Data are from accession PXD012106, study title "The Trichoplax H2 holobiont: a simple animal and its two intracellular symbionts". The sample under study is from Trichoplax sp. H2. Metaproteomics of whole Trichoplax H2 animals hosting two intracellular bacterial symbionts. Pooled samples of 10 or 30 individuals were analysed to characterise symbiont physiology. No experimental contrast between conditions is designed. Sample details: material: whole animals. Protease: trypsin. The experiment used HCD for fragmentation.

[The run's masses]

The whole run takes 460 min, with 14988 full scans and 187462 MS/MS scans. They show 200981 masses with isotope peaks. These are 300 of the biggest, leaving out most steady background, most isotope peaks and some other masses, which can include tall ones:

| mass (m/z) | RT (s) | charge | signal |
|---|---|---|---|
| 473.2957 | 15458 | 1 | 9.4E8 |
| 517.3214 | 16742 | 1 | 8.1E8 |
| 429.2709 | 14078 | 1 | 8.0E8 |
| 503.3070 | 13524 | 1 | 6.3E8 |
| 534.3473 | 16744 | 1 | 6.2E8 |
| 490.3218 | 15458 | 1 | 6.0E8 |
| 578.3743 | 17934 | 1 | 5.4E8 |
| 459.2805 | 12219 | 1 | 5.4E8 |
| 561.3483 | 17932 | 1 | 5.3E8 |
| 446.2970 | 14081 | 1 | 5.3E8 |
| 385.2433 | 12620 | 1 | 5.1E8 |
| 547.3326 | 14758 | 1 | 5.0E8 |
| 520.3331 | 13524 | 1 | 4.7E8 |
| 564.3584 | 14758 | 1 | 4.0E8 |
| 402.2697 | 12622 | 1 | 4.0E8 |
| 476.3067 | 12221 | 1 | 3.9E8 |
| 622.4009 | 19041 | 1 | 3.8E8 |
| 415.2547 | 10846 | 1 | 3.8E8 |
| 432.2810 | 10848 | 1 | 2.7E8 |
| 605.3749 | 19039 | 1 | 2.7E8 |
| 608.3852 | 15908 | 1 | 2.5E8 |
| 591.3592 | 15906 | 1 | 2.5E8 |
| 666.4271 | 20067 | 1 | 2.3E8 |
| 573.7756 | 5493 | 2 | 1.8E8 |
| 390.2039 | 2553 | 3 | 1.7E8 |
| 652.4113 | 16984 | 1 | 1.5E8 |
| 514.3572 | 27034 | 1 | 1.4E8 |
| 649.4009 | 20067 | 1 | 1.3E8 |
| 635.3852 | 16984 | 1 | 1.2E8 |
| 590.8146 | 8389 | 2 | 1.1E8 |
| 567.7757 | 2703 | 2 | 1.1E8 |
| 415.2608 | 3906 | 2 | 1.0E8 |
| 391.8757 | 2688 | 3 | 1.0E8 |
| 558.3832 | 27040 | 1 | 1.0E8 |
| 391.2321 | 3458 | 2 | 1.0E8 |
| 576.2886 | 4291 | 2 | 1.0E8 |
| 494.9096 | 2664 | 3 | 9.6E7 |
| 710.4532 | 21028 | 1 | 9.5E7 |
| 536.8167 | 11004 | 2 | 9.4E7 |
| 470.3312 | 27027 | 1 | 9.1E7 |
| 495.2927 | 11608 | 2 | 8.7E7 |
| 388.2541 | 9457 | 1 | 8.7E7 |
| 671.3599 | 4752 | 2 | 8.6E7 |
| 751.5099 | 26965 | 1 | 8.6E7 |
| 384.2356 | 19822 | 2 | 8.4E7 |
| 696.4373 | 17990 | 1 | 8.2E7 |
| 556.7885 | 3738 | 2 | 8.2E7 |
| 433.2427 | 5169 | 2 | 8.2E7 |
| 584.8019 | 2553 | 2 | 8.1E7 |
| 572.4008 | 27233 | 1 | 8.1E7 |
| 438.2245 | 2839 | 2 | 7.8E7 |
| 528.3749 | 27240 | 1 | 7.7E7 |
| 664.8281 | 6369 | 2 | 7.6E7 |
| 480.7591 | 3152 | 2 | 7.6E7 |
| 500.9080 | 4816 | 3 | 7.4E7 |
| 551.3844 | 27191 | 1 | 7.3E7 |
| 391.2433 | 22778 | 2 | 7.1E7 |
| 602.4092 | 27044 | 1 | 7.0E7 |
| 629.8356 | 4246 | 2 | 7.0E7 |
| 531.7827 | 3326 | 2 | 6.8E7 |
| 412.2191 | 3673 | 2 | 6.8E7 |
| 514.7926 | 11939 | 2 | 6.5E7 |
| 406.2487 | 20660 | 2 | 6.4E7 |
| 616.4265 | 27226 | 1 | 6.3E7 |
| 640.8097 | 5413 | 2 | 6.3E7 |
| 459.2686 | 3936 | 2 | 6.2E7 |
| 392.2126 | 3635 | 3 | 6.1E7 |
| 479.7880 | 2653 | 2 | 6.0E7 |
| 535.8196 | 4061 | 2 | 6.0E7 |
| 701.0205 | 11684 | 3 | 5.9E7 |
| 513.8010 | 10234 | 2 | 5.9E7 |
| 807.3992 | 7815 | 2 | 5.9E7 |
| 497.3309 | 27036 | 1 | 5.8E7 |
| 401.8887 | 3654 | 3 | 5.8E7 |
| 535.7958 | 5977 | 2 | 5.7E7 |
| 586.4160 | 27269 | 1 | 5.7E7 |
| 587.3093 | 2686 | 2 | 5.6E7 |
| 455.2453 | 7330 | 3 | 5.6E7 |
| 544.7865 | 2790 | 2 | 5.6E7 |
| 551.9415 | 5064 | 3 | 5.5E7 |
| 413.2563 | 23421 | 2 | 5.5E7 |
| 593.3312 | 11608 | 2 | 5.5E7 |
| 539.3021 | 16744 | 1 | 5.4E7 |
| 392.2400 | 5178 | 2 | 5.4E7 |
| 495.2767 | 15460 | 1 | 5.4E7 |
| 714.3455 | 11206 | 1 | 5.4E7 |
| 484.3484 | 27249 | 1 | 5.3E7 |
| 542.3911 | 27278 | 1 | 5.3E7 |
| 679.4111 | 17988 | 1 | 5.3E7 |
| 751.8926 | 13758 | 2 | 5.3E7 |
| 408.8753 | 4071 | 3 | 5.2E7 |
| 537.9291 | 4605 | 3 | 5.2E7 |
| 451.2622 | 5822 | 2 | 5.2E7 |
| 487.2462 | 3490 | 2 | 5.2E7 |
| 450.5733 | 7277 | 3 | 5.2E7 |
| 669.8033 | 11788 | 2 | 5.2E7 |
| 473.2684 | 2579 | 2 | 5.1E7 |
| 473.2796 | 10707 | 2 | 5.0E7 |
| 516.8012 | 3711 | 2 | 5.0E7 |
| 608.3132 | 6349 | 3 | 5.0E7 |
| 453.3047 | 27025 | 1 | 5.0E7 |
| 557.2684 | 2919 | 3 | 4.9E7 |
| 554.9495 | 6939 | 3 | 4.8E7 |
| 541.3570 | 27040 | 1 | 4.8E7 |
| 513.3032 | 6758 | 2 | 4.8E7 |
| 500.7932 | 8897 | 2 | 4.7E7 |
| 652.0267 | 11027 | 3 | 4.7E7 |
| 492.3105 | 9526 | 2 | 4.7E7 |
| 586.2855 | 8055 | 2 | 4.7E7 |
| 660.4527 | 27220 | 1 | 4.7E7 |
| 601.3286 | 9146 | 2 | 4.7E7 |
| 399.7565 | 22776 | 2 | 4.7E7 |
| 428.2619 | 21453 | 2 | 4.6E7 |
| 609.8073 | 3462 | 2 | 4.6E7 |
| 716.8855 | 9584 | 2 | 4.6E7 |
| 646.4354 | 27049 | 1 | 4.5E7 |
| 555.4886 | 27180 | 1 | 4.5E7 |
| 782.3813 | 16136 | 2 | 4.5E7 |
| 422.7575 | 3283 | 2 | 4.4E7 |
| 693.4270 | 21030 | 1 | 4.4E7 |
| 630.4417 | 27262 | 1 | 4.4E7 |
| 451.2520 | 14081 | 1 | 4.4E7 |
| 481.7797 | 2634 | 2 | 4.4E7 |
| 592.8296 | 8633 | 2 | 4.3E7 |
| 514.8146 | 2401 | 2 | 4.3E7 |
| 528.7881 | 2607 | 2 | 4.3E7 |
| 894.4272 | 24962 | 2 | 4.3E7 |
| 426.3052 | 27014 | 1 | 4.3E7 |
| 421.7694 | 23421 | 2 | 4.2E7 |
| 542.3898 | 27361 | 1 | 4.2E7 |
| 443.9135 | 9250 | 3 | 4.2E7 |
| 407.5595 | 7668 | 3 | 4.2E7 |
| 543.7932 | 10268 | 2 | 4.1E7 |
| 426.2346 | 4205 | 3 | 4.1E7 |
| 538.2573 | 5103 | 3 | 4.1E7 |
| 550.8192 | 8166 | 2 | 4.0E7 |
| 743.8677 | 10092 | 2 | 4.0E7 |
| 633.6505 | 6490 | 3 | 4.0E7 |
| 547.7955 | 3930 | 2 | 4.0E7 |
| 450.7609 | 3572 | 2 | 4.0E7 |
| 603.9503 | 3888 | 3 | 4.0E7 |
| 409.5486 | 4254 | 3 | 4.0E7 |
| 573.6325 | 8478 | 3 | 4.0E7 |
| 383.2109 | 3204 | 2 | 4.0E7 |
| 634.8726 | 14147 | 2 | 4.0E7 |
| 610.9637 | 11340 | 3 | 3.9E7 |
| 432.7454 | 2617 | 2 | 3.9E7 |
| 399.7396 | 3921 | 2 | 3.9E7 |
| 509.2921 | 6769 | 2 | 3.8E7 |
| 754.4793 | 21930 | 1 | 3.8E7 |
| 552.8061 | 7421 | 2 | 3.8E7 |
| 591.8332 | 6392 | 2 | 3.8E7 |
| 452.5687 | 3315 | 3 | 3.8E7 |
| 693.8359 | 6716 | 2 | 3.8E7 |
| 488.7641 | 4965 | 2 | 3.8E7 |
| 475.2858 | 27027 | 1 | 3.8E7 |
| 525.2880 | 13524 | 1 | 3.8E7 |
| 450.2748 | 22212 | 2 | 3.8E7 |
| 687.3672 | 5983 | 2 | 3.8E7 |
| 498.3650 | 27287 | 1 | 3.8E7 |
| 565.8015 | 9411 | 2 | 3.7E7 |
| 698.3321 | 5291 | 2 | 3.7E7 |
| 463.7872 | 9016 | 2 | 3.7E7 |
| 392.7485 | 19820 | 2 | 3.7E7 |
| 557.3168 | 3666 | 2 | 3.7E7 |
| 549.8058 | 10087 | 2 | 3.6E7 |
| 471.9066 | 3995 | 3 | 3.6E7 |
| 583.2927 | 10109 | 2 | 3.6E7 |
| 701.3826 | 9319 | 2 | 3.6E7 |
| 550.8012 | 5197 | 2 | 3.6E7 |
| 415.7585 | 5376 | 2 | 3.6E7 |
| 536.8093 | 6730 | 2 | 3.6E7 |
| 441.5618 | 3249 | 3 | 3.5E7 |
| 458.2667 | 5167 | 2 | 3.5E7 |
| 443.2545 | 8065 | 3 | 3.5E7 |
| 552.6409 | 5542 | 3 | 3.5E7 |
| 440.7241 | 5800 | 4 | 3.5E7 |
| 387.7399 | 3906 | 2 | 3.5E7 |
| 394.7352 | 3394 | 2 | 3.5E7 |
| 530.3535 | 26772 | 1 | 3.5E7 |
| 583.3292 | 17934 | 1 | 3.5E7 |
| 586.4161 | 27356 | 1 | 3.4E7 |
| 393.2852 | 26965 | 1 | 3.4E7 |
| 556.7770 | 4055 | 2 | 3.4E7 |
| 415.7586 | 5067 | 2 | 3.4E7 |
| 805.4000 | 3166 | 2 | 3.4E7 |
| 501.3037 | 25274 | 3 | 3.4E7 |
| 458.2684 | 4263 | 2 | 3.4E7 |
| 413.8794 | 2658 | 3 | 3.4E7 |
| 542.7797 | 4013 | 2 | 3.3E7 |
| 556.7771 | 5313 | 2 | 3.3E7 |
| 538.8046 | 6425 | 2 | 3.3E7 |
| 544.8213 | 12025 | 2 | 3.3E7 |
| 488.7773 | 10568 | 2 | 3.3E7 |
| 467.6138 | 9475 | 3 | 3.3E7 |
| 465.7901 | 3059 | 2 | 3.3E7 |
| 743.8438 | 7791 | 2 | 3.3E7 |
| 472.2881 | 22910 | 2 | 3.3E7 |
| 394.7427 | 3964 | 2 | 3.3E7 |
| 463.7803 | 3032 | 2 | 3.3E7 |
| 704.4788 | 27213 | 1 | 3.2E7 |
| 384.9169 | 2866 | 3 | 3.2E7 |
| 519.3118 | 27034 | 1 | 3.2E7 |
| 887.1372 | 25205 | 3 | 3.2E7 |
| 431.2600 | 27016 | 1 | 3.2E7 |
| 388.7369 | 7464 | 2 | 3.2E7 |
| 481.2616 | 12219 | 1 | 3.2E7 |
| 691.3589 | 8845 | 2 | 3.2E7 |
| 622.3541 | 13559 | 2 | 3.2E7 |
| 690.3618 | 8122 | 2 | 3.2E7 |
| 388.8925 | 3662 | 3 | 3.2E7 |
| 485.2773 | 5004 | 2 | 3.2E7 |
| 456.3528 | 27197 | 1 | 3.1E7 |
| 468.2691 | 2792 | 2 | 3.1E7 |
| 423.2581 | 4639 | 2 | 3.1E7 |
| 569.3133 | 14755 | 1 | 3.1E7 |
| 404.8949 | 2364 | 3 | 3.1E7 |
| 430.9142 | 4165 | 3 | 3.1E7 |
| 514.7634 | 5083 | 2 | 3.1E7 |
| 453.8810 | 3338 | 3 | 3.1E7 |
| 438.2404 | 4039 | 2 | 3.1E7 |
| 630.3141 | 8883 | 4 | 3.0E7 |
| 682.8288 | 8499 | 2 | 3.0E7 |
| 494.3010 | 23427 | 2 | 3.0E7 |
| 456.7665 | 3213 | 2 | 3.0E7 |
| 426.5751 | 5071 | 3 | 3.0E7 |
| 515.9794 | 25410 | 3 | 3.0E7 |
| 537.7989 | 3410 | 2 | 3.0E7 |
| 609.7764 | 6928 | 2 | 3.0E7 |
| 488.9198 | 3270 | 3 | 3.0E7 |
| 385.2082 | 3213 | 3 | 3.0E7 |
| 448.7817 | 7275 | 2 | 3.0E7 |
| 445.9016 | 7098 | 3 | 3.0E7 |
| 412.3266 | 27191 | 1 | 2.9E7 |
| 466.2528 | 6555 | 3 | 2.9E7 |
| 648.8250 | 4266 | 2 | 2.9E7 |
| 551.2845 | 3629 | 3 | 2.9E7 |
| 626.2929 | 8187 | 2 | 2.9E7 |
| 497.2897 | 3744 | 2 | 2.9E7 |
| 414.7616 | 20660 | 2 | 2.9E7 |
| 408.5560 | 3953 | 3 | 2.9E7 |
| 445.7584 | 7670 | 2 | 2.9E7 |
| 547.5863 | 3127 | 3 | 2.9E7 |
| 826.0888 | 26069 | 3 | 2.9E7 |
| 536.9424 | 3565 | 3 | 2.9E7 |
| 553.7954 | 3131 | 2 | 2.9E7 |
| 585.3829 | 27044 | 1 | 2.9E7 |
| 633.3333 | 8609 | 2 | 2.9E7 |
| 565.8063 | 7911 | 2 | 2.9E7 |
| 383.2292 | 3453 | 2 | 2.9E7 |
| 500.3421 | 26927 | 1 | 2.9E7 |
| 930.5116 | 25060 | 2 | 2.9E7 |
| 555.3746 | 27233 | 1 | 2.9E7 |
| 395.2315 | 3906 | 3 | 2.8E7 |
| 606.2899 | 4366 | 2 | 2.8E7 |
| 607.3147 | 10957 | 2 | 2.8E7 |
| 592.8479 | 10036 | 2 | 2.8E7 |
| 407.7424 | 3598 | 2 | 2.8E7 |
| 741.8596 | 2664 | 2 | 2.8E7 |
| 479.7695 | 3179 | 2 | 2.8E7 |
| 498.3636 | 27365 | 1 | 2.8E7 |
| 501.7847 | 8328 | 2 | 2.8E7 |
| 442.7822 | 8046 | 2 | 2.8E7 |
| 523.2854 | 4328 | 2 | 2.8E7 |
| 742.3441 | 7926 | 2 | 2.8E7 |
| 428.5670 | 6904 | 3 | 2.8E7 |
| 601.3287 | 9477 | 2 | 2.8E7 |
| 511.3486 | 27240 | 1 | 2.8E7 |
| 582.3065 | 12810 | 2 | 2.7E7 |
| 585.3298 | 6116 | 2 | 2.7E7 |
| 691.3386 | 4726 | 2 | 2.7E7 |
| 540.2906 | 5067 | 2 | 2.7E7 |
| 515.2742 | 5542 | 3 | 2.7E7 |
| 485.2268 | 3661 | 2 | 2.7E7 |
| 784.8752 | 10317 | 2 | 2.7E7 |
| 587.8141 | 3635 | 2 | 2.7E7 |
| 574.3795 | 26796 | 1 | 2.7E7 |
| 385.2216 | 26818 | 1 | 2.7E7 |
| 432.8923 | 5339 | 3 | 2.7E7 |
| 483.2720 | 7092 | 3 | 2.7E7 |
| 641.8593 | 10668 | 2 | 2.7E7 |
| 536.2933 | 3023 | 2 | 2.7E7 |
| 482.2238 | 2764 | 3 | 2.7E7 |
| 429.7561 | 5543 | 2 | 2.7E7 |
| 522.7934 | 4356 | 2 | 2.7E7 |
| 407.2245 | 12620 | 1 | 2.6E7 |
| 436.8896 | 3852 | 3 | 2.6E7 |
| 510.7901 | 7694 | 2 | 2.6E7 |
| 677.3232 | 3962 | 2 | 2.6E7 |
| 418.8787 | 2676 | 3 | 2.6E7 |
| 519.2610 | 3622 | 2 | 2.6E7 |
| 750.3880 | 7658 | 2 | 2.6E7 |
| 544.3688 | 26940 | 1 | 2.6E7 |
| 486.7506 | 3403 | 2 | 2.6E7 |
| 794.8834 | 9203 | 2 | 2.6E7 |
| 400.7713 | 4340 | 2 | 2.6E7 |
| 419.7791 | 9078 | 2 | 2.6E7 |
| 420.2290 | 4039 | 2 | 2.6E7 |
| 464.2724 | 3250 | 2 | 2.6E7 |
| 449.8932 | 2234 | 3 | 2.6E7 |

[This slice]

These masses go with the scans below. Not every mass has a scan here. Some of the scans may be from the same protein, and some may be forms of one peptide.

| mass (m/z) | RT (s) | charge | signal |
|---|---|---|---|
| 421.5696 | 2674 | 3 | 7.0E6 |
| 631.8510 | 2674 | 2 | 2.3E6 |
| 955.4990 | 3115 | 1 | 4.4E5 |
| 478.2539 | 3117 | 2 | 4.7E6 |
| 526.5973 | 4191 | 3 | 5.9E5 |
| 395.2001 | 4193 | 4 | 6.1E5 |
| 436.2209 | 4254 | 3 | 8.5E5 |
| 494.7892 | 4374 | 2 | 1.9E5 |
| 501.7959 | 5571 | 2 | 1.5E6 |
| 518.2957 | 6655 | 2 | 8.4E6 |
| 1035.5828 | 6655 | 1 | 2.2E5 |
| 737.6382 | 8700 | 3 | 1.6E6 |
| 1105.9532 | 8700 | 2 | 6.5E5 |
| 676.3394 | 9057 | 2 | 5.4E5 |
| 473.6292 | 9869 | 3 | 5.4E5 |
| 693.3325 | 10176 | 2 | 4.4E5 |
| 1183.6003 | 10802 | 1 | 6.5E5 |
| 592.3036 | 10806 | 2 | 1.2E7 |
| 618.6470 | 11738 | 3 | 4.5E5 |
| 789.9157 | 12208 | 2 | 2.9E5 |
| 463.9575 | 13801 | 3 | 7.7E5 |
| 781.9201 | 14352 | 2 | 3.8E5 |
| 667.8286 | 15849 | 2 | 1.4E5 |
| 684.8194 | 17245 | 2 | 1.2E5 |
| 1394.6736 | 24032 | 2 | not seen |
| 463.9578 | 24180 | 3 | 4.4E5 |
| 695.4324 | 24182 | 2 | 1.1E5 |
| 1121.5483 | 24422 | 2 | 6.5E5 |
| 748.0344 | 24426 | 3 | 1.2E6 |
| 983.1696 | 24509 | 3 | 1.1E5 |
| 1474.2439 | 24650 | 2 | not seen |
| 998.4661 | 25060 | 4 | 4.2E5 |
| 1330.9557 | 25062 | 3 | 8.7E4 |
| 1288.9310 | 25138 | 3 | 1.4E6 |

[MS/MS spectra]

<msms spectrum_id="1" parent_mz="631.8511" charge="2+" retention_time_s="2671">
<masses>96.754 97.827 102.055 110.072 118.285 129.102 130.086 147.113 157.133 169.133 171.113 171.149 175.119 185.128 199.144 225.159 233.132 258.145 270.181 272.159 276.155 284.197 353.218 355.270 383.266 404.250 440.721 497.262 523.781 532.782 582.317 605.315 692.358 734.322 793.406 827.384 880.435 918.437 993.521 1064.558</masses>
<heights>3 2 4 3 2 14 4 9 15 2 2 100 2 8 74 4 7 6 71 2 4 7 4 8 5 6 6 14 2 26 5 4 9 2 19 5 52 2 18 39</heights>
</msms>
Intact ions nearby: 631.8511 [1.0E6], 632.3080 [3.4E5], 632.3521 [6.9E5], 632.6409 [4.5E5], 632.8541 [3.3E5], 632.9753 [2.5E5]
Interpretation: VVALSTSSNKEK 0.99
Peak annotations:
  147.113 y1+
  276.155 y2+
  404.250 y3+
  692.358 y6+
  793.406 y7+
  880.435 y8+
  440.721 y8++
  993.521 y9+
  497.262 y9++
  1064.558 y10+
  532.782 y10++
  582.317 y11++
  199.144 b2+
  270.181 b3+
  383.266 b4+
  129.102 y1-H2O+
  130.086 y1-NH3+
  258.145 y2-H2O+
  523.781 y10-H2O++
  171.149 a2+
  355.270 a4+
  157.133 internal AL-CO
  171.113 internal VA
  185.128 internal AL
  272.159 internal ALS
  284.197 internal VAL
  102.055 E immonium

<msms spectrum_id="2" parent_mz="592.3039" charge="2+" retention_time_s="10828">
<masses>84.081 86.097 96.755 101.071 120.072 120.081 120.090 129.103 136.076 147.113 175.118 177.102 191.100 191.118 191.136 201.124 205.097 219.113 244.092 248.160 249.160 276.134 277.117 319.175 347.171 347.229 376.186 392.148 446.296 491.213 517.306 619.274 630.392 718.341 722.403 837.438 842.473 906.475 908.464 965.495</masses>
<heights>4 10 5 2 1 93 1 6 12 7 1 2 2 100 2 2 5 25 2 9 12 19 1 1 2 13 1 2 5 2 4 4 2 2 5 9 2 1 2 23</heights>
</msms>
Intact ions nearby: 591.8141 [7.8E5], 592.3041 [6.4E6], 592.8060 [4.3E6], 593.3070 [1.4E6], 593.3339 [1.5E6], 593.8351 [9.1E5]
Interpretation: AFGADEFVVTK 0.99
Peak annotations:
  147.113 y1+
  248.160 y2+
  347.229 y3+
  446.296 y4+
  722.403 y6+
  837.438 y7+
  908.464 y8+
  965.495 y9+
  219.113 b2+
  276.134 b3+
  347.171 b4+
  129.103 y1-H2O+
  191.118 a2+
  319.175 a4+
  177.102 internal FG-CO
  201.124 internal VT
  205.097 internal FG
  244.092 internal GAD
  277.117 internal EF
  376.186 internal EFV
  491.213 internal DEFV
  84.081 K-NH3 immonium
  120.081 F immonium

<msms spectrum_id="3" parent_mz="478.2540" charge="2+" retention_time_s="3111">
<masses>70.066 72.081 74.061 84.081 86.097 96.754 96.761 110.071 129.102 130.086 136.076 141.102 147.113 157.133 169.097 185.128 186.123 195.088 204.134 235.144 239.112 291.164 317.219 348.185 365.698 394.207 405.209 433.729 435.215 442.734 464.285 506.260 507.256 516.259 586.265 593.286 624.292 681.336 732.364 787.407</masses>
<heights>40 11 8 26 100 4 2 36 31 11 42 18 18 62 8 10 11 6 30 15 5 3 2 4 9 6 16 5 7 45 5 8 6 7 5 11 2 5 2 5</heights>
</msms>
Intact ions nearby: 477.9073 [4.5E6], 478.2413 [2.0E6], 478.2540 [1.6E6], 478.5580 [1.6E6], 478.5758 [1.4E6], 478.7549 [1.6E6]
Interpretation: APGHEFIGK 0.99
Peak annotations:
  147.113 y1+
  204.134 y2+
  317.219 y3+
  464.285 y4+
  365.698 y6++
  787.407 y7+
  394.207 y7++
  442.734 y8++
  169.097 b2+
  129.102 y1-H2O+
  130.086 y1-NH3+
  186.123 y2-H2O+
  433.729 y8-H2O++
  141.102 a2+
  195.088 internal GH
  681.336 internal PGHEFI
  70.066 P immonium
  84.081 K-NH3 immonium
  86.097 L/I immonium
  110.071 H immonium
Likely co-fragmented peptide: ALDTHSTISTGGSGK, charge 3, m/z 477.91; its peaks: b2+ 185.128, y3+ 291.164, y4+ 348.185, y5+ 405.209, y6+ 506.260, y7+ 593.286

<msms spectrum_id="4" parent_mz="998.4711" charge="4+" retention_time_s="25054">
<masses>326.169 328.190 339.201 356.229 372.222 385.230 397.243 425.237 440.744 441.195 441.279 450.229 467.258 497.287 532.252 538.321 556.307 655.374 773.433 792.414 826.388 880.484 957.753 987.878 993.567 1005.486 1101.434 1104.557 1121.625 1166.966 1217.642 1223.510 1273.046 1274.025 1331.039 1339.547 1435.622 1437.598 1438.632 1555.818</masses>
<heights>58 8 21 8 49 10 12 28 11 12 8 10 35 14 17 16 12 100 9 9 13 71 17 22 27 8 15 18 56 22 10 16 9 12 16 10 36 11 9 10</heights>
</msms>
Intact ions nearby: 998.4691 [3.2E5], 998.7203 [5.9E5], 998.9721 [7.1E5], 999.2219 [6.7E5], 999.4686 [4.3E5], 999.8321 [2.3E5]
Interpretation: KAQIDVPQLQPLDVLMNIEC(+57.02)C(+57.02)SVC(+57.02)HTDFFC(+57.02)PAGK 0.90
Peak annotations:
  372.222 y4+
  532.252 y5+
  826.388 y7+
  1339.547 y11+
  987.878 y16++
  1101.434 y18++
  1166.966 y19++
  1223.510 y20++
  1273.046 y21++
  1435.622 y24++
  441.279 b4+
  556.307 b5+
  655.374 b6+
  328.190 b6++
  880.484 b8+
  440.744 b8++
  993.567 b9+
  497.287 b9++
  1121.625 b10+
  773.433 b14++
  326.169 internal PLD
  339.201 internal PQL
  425.237 internal IDVP
  467.258 internal PQLQ
  538.321 internal PLDVL

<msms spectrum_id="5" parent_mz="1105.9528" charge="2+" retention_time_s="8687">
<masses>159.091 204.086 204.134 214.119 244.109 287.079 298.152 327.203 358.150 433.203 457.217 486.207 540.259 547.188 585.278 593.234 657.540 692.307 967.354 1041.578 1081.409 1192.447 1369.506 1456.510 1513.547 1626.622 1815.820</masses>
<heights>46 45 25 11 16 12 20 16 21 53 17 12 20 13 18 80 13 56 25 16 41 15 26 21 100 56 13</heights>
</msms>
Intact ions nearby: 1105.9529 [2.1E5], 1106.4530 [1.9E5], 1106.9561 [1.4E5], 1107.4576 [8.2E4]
Interpretation: VGGGWQLGSC(+57.02)QNC(+57.02)DVC(+57.02)NDGK 0.99
Peak annotations:
  204.134 y2+
  433.203 y4+
  593.234 y5+
  692.307 y6+
  967.354 y8+
  1081.409 y9+
  1369.506 y11+
  1456.510 y12+
  1513.547 y13+
  1626.622 y14+
  214.119 b3+
  457.217 b5+
  585.278 b6+
  1192.447 y10-NH3+
  244.109 internal GW
  358.150 internal GGGW
  159.091 W immonium

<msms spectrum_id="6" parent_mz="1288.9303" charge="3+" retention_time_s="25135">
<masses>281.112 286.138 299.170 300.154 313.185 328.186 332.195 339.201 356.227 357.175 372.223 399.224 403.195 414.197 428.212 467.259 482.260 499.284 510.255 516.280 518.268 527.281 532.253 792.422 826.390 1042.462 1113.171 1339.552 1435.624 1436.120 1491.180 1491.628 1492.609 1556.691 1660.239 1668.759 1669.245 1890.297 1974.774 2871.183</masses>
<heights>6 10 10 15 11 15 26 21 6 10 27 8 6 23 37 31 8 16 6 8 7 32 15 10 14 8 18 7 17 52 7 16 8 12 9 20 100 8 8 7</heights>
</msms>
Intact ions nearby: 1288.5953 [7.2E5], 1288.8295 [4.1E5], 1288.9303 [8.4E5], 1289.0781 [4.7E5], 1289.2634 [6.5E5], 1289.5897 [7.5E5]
Interpretation: AQIDVPQLQPLDVLMN(+0.98)IEC(+57.02)C(+57.02)SVC(+57.02)HTDFFC(+57.02)PAGK selected as M+1 0.70 / AQIDVPQLQPLDVLMNIEC(+57.02)C(+57.02)SVC(+57.02)HTDFFC(+57.02)PAGK selected as M+2 0.15 / AQIDVPQLQ(+0.98)PLDVLMNIEC(+57.02)C(+57.02)SVC(+57.02)HTDFFC(+57.02)PAGK selected as M+1 0.05
A deamidated peptide is hard to tell from a heavier isotope of the unmodified one.
Peak annotations under the best match:
  372.223 y4+
  532.253 y5+
  826.390 y7+
  1042.462 y9+
  1339.552 y11+
  1974.774 y16+
  1436.120 y24++
  1556.691 y26++
  1669.245 y28++
  313.185 b3+
  428.212 b4+
  527.281 b5+
  1491.628 y25-NH3++
  1660.239 y28-H2O++
  510.255 b5-NH3+
  499.284 a5+
  328.186 internal IDV
  339.201 internal PQL
  357.175 internal QID
  467.259 internal PQLQ

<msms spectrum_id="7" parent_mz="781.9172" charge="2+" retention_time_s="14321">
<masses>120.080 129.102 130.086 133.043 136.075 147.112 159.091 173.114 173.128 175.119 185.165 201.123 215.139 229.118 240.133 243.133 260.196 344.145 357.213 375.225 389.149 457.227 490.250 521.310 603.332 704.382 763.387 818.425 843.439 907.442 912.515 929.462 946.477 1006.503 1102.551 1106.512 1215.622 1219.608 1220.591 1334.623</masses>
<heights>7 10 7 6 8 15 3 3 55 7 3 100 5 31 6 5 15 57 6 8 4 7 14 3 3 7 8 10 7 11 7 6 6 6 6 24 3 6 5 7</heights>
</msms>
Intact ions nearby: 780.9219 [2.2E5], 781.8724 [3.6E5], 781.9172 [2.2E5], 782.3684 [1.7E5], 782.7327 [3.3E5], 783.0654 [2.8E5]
Interpretation: SIVGSLVGSPIM(+15.99)MQK 0.60 / SIVGSLVGSPIMM(+15.99)QK 0.30
The fragments leave the site open.
Peak annotations under the best match:
  147.112 y1+
  763.387 y6+
  907.442 y8+
  1006.503 y9+
  201.123 b2+
  357.213 b4+
  129.102 y1-H2O+
  130.086 y1-NH3+
  843.439 y8-CH4SO+
  173.128 a2+

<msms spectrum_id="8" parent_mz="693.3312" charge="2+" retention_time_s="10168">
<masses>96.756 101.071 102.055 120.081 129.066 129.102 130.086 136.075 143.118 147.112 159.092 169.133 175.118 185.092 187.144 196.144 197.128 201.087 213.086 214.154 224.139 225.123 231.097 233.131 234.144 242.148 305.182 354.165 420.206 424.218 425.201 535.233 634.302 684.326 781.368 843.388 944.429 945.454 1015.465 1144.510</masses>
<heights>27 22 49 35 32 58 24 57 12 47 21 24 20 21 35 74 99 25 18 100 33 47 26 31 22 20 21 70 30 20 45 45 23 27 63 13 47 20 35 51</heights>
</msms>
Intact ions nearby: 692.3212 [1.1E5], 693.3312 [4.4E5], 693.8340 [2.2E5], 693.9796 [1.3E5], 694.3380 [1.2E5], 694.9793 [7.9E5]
Interpretation: QIEAYFVDDASK 0.99
Peak annotations:
  147.112 y1+
  234.144 y2+
  305.182 y3+
  420.206 y4+
  535.233 y5+
  634.302 y6+
  781.368 y7+
  944.429 y8+
  1015.465 y9+
  1144.510 y10+
  242.148 b2+
  129.102 y1-H2O+
  130.086 y1-NH3+
  224.139 b2-H2O+
  225.123 b2-NH3+
  354.165 b3-NH3+
  424.218 b4-H2O+
  425.201 b4-NH3+
  101.071 a1+
  214.154 a2+
  684.326 p-H2O++
  201.087 internal EA
  102.055 E immonium
  120.081 F immonium
  136.075 Y immonium

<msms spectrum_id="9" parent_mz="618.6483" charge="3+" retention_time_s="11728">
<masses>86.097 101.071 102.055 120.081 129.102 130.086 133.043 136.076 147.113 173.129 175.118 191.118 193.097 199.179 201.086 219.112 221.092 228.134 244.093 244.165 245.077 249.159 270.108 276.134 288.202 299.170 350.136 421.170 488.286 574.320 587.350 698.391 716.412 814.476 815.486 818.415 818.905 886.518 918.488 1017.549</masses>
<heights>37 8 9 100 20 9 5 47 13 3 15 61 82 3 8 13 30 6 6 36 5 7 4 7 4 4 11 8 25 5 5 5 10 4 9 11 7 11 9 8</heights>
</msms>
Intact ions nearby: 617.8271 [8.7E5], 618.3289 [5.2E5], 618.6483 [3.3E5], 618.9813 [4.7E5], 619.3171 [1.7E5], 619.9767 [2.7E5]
Relative to scan 2, this peptide measures about 670.33 Da heavier. The peaks in common include scan 2's b2+, b3+ and y1+. Moved by the same mass: scan 2's y2+ to 918.488 (y8+ here), y3+ to 1017.549 (y9+ here).
Interpretation: AFGADEFVVTKDADQLK 0.90
Peak annotations:
  147.113 y1+
  574.320 y5+
  918.488 y8+
  1017.549 y9+
  818.415 y15++
  219.112 b2+
  276.134 b3+
  129.102 y1-H2O+
  130.086 y1-NH3+
  191.118 a2+
  244.093 internal DQ
  245.077 internal DE
  86.097 L/I immonium
  101.071 Q immonium
  102.055 E immonium
  120.081 F immonium
Likely co-fragmented peptide: GYEAVQVPFPK, charge 2, m/z 617.83; its peaks: b2+ 221.092, y2+ 244.165, b3+ 350.136, b4+ 421.170, y4+ 488.286, y5+ 587.350, y7+ 814.476

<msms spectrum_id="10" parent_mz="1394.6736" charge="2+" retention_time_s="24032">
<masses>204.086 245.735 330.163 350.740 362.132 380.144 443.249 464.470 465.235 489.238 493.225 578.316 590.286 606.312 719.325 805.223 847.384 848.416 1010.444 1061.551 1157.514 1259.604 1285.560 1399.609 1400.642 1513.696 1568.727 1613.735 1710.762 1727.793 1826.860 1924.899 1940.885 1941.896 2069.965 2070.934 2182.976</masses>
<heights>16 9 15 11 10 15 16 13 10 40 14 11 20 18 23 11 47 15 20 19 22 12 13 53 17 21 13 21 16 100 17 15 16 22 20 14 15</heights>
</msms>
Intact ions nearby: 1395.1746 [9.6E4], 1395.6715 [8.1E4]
Interpretation: YTDLLLENVNTLNQFYQETGQER 0.99
Peak annotations:
  489.238 y4+
  590.286 y5+
  719.325 y6+
  847.384 y7+
  1010.444 y8+
  1157.514 y9+
  1285.560 y10+
  1399.609 y11+
  1613.735 y13+
  1727.793 y14+
  1826.860 y15+
  1940.885 y16+
  2069.965 y17+
  380.144 b3+
  493.225 b4+
  606.312 b5+
  1061.551 b9+
  1710.762 y14-NH3+
  362.132 b3-H2O+
  1259.604 b11-NH3+
  1924.899 b16-NH3+
  578.316 a5+
  330.163 internal TDL
  443.249 internal TDLL
  1941.896 y16+ isotope

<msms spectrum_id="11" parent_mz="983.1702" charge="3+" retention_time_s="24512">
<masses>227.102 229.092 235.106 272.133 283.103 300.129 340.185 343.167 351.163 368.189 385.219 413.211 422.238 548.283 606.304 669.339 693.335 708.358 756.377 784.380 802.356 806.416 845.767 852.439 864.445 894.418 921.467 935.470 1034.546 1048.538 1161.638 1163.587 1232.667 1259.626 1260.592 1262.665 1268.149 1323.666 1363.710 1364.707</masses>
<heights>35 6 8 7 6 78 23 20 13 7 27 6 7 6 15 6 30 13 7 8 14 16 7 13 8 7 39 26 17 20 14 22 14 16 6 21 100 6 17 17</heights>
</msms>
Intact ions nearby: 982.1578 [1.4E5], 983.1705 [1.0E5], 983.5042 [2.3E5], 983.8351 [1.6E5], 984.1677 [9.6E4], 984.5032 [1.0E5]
Interpretation: SIVHSAYDSNSLVNDIALLELSESATAK 0.90
Peak annotations:
  606.304 y6+
  693.335 y7+
  806.416 y8+
  935.470 y9+
  1048.538 y10+
  1161.638 y11+
  1232.667 y12+

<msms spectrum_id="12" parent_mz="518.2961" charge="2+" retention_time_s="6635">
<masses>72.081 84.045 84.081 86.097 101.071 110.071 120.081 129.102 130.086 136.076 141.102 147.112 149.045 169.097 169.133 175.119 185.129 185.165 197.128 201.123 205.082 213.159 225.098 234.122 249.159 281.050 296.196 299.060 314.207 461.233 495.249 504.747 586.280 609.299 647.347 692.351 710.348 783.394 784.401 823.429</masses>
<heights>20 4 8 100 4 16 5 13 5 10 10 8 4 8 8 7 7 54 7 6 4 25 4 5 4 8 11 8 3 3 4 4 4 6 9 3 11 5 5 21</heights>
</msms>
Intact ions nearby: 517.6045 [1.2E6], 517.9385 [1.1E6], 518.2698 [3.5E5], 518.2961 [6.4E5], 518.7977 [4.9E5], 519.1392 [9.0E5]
Interpretation: IVLTNSNFK 0.99
Peak annotations:
  147.112 y1+
  495.249 y4+
  609.299 y5+
  710.348 y6+
  823.429 y7+
  213.159 b2+
  129.102 y1-H2O+
  130.086 y1-NH3+
  185.165 a2+
  296.196 internal VLT-H2O
  314.207 internal VLT
  72.081 V immonium
  84.081 K-NH3 immonium
  86.097 L/I immonium
  120.081 F immonium

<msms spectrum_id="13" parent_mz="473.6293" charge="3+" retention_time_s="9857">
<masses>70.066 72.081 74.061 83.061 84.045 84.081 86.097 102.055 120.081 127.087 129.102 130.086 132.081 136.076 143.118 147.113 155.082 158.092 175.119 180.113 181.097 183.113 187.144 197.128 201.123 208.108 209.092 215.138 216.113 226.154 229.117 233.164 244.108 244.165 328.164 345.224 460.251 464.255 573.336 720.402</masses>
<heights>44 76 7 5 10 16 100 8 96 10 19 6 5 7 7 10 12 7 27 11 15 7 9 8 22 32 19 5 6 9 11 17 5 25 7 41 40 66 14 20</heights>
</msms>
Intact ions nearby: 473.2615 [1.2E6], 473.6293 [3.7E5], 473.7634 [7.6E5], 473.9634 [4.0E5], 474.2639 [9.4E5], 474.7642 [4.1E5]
Interpretation: not identified

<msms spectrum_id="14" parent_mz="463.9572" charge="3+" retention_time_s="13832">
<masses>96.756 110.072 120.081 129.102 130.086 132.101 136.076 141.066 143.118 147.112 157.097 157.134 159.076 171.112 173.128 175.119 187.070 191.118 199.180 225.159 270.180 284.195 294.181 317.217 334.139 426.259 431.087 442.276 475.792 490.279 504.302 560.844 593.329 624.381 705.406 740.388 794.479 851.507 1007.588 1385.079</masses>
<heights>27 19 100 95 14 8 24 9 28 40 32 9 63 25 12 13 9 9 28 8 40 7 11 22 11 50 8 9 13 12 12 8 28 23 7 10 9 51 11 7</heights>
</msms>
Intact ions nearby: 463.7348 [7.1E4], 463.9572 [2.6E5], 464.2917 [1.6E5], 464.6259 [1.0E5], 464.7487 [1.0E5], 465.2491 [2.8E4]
Interpretation: VGILGVGGLGHLGIK 0.99
Peak annotations:
  147.112 y1+
  317.217 y3+
  624.381 y6+
  794.479 y8+
  851.507 y9+
  426.259 y9++
  475.792 y10++
  1007.588 y11+
  504.302 y11++
  560.844 y12++
  157.097 b2+
  270.180 b3+
  130.086 y1-NH3+
  129.102 a2+
  143.118 internal GI-CO
  171.112 internal GI
  284.195 internal GIL
  110.072 H immonium

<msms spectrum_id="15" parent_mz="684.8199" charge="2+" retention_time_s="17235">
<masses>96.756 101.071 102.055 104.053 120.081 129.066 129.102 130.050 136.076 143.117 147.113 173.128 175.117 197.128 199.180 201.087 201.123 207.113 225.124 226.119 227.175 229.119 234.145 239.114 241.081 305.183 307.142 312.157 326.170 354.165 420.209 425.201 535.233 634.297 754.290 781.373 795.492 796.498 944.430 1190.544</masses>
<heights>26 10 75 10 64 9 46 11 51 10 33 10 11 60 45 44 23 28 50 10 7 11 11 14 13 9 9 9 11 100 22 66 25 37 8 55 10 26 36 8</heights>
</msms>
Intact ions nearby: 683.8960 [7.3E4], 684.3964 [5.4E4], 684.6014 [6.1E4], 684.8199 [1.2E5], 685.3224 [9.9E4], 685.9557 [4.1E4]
Against scan 8, the neutral mass is about 17.02 Da lighter. Shared peaks include that scan's y1+, y2+, y3+, y4+, y5+, y6+, y7+ and y8+. Moved by the same mass: scan 8's b2+ to 225.124.
Interpretation: (-17.03)-QIEAYFVDDASK 0.99
Peak annotations:
  147.113 y1+
  234.145 y2+
  305.183 y3+
  420.209 y4+
  535.233 y5+
  634.297 y6+
  781.373 y7+
  944.430 y8+
  225.124 b2+
  354.165 b3+
  425.201 b4+
  129.102 y1-H2O+
  207.113 b2-H2O+
  197.128 a2+
  326.170 a3+
  201.087 internal EA
  101.071 Q immonium
  102.055 E immonium
  120.081 F immonium
  136.076 Y immonium

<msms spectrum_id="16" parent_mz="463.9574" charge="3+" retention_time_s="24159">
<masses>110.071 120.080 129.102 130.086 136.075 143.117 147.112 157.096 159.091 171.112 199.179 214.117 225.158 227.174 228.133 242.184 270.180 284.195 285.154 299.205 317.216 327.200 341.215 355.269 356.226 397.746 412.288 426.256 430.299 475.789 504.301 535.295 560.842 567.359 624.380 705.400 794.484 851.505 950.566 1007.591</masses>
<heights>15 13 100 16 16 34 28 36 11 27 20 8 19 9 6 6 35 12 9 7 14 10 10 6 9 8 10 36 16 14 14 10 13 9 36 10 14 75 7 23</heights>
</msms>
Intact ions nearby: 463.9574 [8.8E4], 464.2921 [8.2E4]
The same precursor as scan 14, but 172 min later. The peaks in common include that scan's y6+, y8+, y9+, y9++, y10++, y11+, y11++ and y12++.
Interpretation: VGILGVGGLGHLGIK 0.99
Peak annotations:
  147.112 y1+
  317.216 y3+
  430.299 y4+
  567.359 y5+
  624.380 y6+
  794.484 y8+
  397.746 y8++
  851.505 y9+
  426.256 y9++
  950.566 y10+
  475.789 y10++
  1007.591 y11+
  504.301 y11++
  560.842 y12++
  157.096 b2+
  270.180 b3+
  130.086 y1-NH3+
  299.205 y3-H2O+
  412.288 y4-H2O+
  129.102 a2+
  242.184 a3+
  143.117 internal GI-CO
  171.112 internal GI
  199.179 internal IL-CO
  214.117 internal GVG
  227.174 internal IL
  228.133 internal GGL
  284.195 internal GIL
  285.154 internal GGLG
  327.200 internal LGVG
  341.215 internal GILG
  110.071 H immonium

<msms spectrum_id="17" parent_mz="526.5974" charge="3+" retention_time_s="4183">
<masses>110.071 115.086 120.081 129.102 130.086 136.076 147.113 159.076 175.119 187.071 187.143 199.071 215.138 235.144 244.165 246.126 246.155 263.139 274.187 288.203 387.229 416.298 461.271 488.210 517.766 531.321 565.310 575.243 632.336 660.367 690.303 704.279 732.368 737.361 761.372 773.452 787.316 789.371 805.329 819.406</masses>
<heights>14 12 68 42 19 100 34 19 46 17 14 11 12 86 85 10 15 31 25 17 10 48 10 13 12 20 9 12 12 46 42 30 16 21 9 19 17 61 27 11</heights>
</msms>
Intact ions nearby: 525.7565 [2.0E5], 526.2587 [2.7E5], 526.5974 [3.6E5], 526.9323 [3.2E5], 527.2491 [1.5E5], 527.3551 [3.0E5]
Interpretation: DRSESETLEDLRK 0.99
Peak annotations:
  147.113 y1+
  416.298 y3+
  531.321 y4+
  660.367 y5+
  773.452 y6+
  387.229 y6++
  488.210 b4+
  575.243 b5+
  704.279 b6+
  805.329 b7+
  129.102 y1-H2O+
  130.086 y1-NH3+
  787.316 b7-H2O+

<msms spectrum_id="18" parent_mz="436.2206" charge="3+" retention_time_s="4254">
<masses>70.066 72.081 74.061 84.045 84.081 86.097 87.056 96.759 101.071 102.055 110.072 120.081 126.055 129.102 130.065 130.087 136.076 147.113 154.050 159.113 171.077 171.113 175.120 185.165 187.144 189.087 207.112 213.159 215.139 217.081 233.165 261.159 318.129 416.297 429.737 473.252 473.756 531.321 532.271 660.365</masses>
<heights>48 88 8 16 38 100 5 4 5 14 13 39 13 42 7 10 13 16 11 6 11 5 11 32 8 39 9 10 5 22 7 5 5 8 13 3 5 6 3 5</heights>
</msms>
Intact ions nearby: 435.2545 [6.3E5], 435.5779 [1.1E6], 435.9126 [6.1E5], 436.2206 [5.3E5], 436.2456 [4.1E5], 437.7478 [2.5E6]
Relative to scan 17, this peptide measures about 271.13 Da lighter. The peaks in common include that scan's y1+, y3+, y4+ and y5+. Shifted by that mass: that scan's b4+ to 217.081 (b2+ here).
Interpretation: SESETLEDLRK 0.99
Peak annotations:
  147.113 y1+
  74.061 y1++
  416.297 y3+
  531.321 y4+
  660.365 y5+
  217.081 b2+
  129.102 y1-H2O+
  130.087 y1-NH3+
  189.087 a2+
  318.129 internal SET
  84.045 E-H2O immonium
  84.081 K-NH3 immonium
  86.097 L/I immonium
  102.055 E immonium

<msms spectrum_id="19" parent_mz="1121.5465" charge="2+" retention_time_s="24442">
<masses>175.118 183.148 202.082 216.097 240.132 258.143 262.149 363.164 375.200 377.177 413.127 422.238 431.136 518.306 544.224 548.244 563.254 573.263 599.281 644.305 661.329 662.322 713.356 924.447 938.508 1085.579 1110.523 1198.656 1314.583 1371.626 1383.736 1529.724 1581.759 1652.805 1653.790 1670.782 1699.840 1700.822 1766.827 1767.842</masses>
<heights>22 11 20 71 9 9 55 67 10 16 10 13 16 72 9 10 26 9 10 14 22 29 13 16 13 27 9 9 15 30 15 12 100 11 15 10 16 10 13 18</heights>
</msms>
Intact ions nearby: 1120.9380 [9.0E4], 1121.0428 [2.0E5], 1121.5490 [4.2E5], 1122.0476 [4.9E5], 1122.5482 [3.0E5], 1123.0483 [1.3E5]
Interpretation: TNFINAPIGGFADYVVWDSR 0.99
Peak annotations:
  175.118 y1+
  262.149 y2+
  377.177 y3+
  563.254 y4+
  662.322 y5+
  924.447 y7+
  1110.523 y9+
  1371.626 y12+
  1581.759 y14+
  1652.805 y15+
  1766.827 y16+
  216.097 b2+
  363.164 b3+
  661.329 b6+
  573.263 b5-NH3+
  644.305 b6-NH3+
  375.200 internal NFI
  1767.842 y16+ isotope

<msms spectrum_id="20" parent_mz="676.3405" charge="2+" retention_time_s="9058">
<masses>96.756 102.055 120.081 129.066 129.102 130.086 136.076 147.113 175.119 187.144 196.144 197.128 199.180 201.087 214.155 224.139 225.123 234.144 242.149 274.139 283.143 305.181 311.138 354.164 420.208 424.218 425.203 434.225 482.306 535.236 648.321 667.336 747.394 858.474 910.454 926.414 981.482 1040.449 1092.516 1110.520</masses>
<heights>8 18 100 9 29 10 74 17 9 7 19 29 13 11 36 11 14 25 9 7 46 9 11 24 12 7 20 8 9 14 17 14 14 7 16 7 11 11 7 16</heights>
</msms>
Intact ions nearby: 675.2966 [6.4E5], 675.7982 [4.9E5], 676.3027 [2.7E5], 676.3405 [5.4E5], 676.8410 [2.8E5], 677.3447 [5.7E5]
Interpretation: QIEAYVIDDASK 0.99
Peak annotations:
  147.113 y1+
  234.144 y2+
  305.181 y3+
  420.208 y4+
  535.236 y5+
  648.321 y6+
  747.394 y7+
  910.454 y8+
  981.482 y9+
  1110.520 y10+
  242.149 b2+
  129.102 y1-H2O+
  130.086 y1-NH3+
  1092.516 y10-H2O+
  224.139 b2-H2O+
  225.123 b2-NH3+
  354.164 b3-NH3+
  424.218 b4-H2O+
  425.203 b4-NH3+
  214.155 a2+
  667.336 p-H2O++
  201.087 internal EA
  102.055 E immonium
  136.076 Y immonium

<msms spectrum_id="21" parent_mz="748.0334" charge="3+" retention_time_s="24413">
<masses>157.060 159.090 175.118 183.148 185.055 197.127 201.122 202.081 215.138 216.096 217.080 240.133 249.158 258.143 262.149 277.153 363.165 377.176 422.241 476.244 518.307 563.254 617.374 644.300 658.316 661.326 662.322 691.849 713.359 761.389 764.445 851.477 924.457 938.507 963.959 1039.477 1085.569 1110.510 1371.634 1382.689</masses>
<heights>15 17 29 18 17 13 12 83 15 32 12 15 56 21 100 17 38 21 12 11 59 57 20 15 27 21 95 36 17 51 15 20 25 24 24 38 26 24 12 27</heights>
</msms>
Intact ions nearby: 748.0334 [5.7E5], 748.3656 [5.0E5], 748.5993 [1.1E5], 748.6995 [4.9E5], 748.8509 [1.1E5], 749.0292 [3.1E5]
The same neutral mass as scan 19, at another charge and at about the same time. Recurring here: that scan's y1+, y2+, y3+, y4+, y5+, y7+, y9+ and y12+.
Interpretation: TNFINAPIGGFADYVVWDSR 0.99
Peak annotations:
  175.118 y1+
  262.149 y2+
  377.176 y3+
  563.254 y4+
  662.322 y5+
  761.389 y6+
  924.457 y7+
  1039.477 y8+
  1110.510 y9+
  1371.634 y12+
  216.096 b2+
  363.165 b3+
  476.244 b4+
  661.326 b6+
  644.300 b6-NH3+
  159.090 W immonium

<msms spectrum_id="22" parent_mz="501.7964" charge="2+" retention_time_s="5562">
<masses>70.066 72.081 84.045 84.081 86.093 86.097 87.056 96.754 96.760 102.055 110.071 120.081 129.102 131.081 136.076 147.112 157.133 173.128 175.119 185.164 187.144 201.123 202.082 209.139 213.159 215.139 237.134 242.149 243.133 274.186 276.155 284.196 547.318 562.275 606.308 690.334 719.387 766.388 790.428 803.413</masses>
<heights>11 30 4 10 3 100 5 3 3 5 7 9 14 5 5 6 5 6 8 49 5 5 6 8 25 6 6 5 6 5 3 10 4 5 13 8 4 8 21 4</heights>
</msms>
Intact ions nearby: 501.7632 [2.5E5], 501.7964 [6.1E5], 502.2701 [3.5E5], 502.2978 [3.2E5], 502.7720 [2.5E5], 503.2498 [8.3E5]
Interpretation: IVAIGSSVEK 0.99
Peak annotations:
  147.112 y1+
  276.155 y2+
  606.308 y6+
  719.387 y7+
  790.428 y8+
  213.159 b2+
  284.196 b3+
  129.102 y1-H2O+
  185.164 a2+
  242.149 internal AIG
  72.081 V immonium
  84.045 E-H2O immonium
  84.081 K-NH3 immonium
  86.097 L/I immonium
  102.055 E immonium

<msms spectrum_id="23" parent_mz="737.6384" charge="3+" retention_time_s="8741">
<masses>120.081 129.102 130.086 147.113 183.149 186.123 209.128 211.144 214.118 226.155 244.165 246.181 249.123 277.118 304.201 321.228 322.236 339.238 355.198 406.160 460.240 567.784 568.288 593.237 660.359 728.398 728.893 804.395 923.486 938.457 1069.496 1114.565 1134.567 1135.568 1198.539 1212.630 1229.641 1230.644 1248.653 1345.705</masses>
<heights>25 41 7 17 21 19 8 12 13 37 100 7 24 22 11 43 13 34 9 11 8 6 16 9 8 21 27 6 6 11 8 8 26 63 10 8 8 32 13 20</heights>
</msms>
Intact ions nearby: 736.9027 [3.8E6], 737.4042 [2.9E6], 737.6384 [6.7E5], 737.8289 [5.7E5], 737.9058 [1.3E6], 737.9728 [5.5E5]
Interpretation: VGGGWQLGSC(+57.02)QNC(+57.02)DVC(+57.02)NDGK 0.60
Peak annotations:
  147.113 y1+
  593.237 y5+
  214.118 b3+
  130.086 y1-NH3+
  129.102 a2+
  186.123 a3+
Likely co-fragmented peptide: KPLPDYVSISEPK, charge 2, m/z 736.90; its peaks: b2+ 226.155, y2+ 244.165, b3+ 339.238, y4+ 460.240, y6+ 660.359, y10+ 1134.567, b11+ 1229.641

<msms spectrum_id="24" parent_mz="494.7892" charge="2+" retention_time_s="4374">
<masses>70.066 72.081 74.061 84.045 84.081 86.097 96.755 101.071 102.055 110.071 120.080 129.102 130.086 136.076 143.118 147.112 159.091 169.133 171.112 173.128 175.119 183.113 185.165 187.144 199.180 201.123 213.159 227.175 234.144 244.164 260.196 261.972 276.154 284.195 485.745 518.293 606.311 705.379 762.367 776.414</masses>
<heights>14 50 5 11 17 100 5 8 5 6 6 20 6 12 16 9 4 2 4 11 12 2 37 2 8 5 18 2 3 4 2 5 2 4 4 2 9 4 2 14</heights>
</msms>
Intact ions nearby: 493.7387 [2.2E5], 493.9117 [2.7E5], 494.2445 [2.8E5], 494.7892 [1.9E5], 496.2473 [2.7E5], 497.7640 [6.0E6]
Interpretation: IVAVGSSVEK 0.98
Peak annotations:
  147.112 y1+
  276.154 y2+
  606.311 y6+
  705.379 y7+
  776.414 y8+
  213.159 b2+
  284.195 b3+
  129.102 y1-H2O+
  130.086 y1-NH3+
  185.165 a2+
  143.118 internal VA-CO
  171.112 internal VA
  72.081 V immonium
  84.045 E-H2O immonium
  84.081 K-NH3 immonium
  86.097 L/I immonium
  102.055 E immonium

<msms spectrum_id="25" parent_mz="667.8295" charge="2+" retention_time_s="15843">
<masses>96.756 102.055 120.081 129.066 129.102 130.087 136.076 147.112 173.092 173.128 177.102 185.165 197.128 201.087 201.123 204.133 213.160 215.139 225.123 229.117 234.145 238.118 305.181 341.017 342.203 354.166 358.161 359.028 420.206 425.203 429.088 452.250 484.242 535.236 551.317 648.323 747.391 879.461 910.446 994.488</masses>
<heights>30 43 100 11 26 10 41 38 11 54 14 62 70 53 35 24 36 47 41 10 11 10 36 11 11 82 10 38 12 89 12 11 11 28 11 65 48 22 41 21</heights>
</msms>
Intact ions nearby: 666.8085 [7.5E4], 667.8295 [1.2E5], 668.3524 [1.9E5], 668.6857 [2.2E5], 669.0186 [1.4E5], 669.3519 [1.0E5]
Compared with scan 20, the neutral mass is about 17.02 Da lighter. The peaks in common include that scan's y1+, y2+, y3+, y4+, y5+, y6+, y7+ and y8+. Shifted by that mass: scan 20's b2+ to 225.123.
Interpretation: (-17.03)-QIEAYVIDDASK 0.99
Peak annotations:
  147.112 y1+
  234.145 y2+
  305.181 y3+
  420.206 y4+
  535.236 y5+
  648.323 y6+
  747.391 y7+
  910.446 y8+
  225.123 b2+
  354.166 b3+
  425.203 b4+
  129.102 y1-H2O+
  130.087 y1-NH3+
  197.128 a2+
  173.092 internal EA-CO
  201.087 internal EA
  201.123 internal ID-CO
  229.117 internal ID
  102.055 E immonium
  136.076 Y immonium
Likely co-fragmented peptide: IVEVEAPGTLDGGDVVFTGK, charge 3, m/z 668.35; its peaks: y2+ 204.133, b2+ 213.160, b3+ 342.203, y4+ 452.250, y5+ 551.317, y9+ 879.461, y10+ 994.488

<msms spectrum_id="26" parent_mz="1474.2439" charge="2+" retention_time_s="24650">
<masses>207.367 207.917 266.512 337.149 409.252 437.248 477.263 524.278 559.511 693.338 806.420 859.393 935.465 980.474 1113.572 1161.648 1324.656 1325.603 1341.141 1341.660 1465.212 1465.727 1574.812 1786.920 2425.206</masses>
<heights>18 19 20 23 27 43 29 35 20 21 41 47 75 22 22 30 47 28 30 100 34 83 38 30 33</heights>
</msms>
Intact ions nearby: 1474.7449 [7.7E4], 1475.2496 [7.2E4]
Same neutral mass as scan 11, in a different charge state, but 2 min later. Recurring here: scan 11's y7+, y8+ and y9+.
Interpretation: SIVHSAYDSNSLVNDIALLELSESATAK 0.90
Peak annotations:
  477.263 y5+
  693.338 y7+
  806.420 y8+
  935.465 y9+
  1574.812 y15+
  1324.656 y25++
  437.248 b4+
  524.278 b5+
  409.252 a4+
  1465.727 p-NH3++

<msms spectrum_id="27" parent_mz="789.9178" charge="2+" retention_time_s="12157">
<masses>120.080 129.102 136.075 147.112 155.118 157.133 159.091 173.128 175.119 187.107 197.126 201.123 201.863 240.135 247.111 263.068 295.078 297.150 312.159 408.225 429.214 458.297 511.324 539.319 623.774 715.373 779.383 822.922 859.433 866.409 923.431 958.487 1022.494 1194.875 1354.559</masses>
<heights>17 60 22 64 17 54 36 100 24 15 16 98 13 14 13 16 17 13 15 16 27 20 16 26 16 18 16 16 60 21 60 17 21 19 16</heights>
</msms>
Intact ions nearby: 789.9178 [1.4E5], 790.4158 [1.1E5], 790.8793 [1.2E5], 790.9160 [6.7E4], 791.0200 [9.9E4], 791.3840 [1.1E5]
Interpretation: SIVGSLVGSPIM(+15.99)M(+15.99)QK 0.90
Peak annotations:
  147.112 y1+
  779.383 y6+
  866.409 y7+
  923.431 y8+
  1022.494 y9+
  201.123 b2+
  129.102 y1-H2O+
  859.433 y8-CH4SO+
  539.319 b6-H2O+
  173.128 a2+
  295.078 internal M(+15.99)M(+15.99)

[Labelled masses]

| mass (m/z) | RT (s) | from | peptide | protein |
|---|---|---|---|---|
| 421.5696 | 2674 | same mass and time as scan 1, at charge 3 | VVALSTSSNKEK | Enoyl reductase (ER) domain-containing protein (B3S894) |
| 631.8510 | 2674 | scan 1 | VVALSTSSNKEK | Enoyl reductase (ER) domain-containing protein (B3S894) |
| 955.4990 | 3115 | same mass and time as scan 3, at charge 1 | APGHEFIGK | Enoyl reductase (ER) domain-containing protein (B3S894) |
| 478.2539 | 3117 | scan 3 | APGHEFIGK | Enoyl reductase (ER) domain-containing protein (B3S894) |
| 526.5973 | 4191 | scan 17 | DRSESETLEDLRK | Glycolipid transfer protein domain-containing protein (B3S5A1) |
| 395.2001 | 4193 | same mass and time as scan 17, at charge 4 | DRSESETLEDLRK | Glycolipid transfer protein domain-containing protein (B3S5A1) |
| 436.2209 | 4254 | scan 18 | SESETLEDLRK | Glycolipid transfer protein domain-containing protein (B3S5A1) |
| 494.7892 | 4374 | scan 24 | IVAVGSSVEK | Enoyl reductase (ER) domain-containing protein (B3S894) |
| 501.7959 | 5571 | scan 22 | IVAIGSSVEK | a variant or close relative of Enoyl reductase (ER) domain-containing protein (B3S894) |
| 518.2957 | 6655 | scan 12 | IVLTNSNFK | Enoyl reductase (ER) domain-containing protein (B3S894) |
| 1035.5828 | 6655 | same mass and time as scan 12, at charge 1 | IVLTNSNFK | Enoyl reductase (ER) domain-containing protein (B3S894) |
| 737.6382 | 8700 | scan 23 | VGGGWQLGSC(+57.02)QNC(+57.02)DVC(+57.02)NDGK (uncertain) | Enoyl reductase (ER) domain-containing protein (B3S894), if the peptide is right |
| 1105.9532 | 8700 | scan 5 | VGGGWQLGSC(+57.02)QNC(+57.02)DVC(+57.02)NDGK | Enoyl reductase (ER) domain-containing protein (B3S894) |
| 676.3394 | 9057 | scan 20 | QIEAYVIDDASK | a variant or close relative of Enoyl reductase (ER) domain-containing protein (B3S894) |
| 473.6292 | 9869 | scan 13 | unknown | - |
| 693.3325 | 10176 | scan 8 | QIEAYFVDDASK | Enoyl reductase (ER) domain-containing protein (B3S894) |
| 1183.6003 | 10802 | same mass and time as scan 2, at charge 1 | AFGADEFVVTK | Enoyl reductase (ER) domain-containing protein (B3S894) |
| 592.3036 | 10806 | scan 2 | AFGADEFVVTK | Enoyl reductase (ER) domain-containing protein (B3S894) |
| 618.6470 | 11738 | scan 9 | AFGADEFVVTKDADQLK | Enoyl reductase (ER) domain-containing protein (B3S894) |
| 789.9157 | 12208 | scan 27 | SIVGSLVGSPIM(+15.99)M(+15.99)QK | Enoyl reductase (ER) domain-containing protein (B3S894) |
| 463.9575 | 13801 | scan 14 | VGILGVGGLGHLGIK | Enoyl reductase (ER) domain-containing protein (B3S894) |
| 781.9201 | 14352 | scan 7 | SIVGSLVGSPIM(+15.99)MQK (site uncertain) | Enoyl reductase (ER) domain-containing protein (B3S894) |
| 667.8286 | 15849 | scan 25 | (-17.03)-QIEAYVIDDASK | a variant or close relative of Enoyl reductase (ER) domain-containing protein (B3S894) |
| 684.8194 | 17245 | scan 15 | (-17.03)-QIEAYFVDDASK | Enoyl reductase (ER) domain-containing protein (B3S894) |
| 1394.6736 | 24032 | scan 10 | YTDLLLENVNTLNQFYQETGQER | Glycolipid transfer protein domain-containing protein (B3S5A1) |
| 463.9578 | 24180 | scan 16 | VGILGVGGLGHLGIK | Enoyl reductase (ER) domain-containing protein (B3S894) |
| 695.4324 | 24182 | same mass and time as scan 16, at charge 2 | VGILGVGGLGHLGIK | Enoyl reductase (ER) domain-containing protein (B3S894) |
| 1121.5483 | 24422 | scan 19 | TNFINAPIGGFADYVVWDSR | Enoyl reductase (ER) domain-containing protein (B3S894) |
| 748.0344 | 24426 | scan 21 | TNFINAPIGGFADYVVWDSR | Enoyl reductase (ER) domain-containing protein (B3S894) |
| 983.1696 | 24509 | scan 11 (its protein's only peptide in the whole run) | SIVHSAYDSNSLVNDIALLELSESATAK | Peptidase S1 domain-containing protein (B3RP99) (rests on one peptide) |
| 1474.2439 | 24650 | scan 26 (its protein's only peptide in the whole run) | SIVHSAYDSNSLVNDIALLELSESATAK | Peptidase S1 domain-containing protein (B3RP99) (rests on one peptide) |
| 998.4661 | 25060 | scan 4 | KAQIDVPQLQPLDVLMNIEC(+57.02)C(+57.02)SVC(+57.02)HTDFFC(+57.02)PAGK | Enoyl reductase (ER) domain-containing protein (B3S894) |
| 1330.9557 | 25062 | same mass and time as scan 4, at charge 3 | KAQIDVPQLQPLDVLMNIEC(+57.02)C(+57.02)SVC(+57.02)HTDFFC(+57.02)PAGK | Enoyl reductase (ER) domain-containing protein (B3S894) |
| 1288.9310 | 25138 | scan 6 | AQIDVPQLQPLDVLMN(+0.98)IEC(+57.02)C(+57.02)SVC(+57.02)HTDFFC(+57.02)PAGK selected as M+1 (uncertain) | Enoyl reductase (ER) domain-containing protein (B3S894) |

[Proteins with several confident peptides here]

- Scans 1, 2, 3, 4, 5, 6, 7, 8, 9, 12, 14, 15, 16, 19, 20, 21, 22, 24, 25 and 27: 15 peptides of Enoyl reductase (ER) domain-containing protein (TRIADDRAFT_60455, B3S894, Trichoplax adhaerens) or of its close relatives. Scan 23 may belong here too.
- Scans 10, 17 and 18: 3 peptides of Glycolipid transfer protein domain-containing protein (TRIADDRAFT_59251, B3S5A1, Trichoplax adhaerens). These scans cover residues 115-150 of its 154 residues.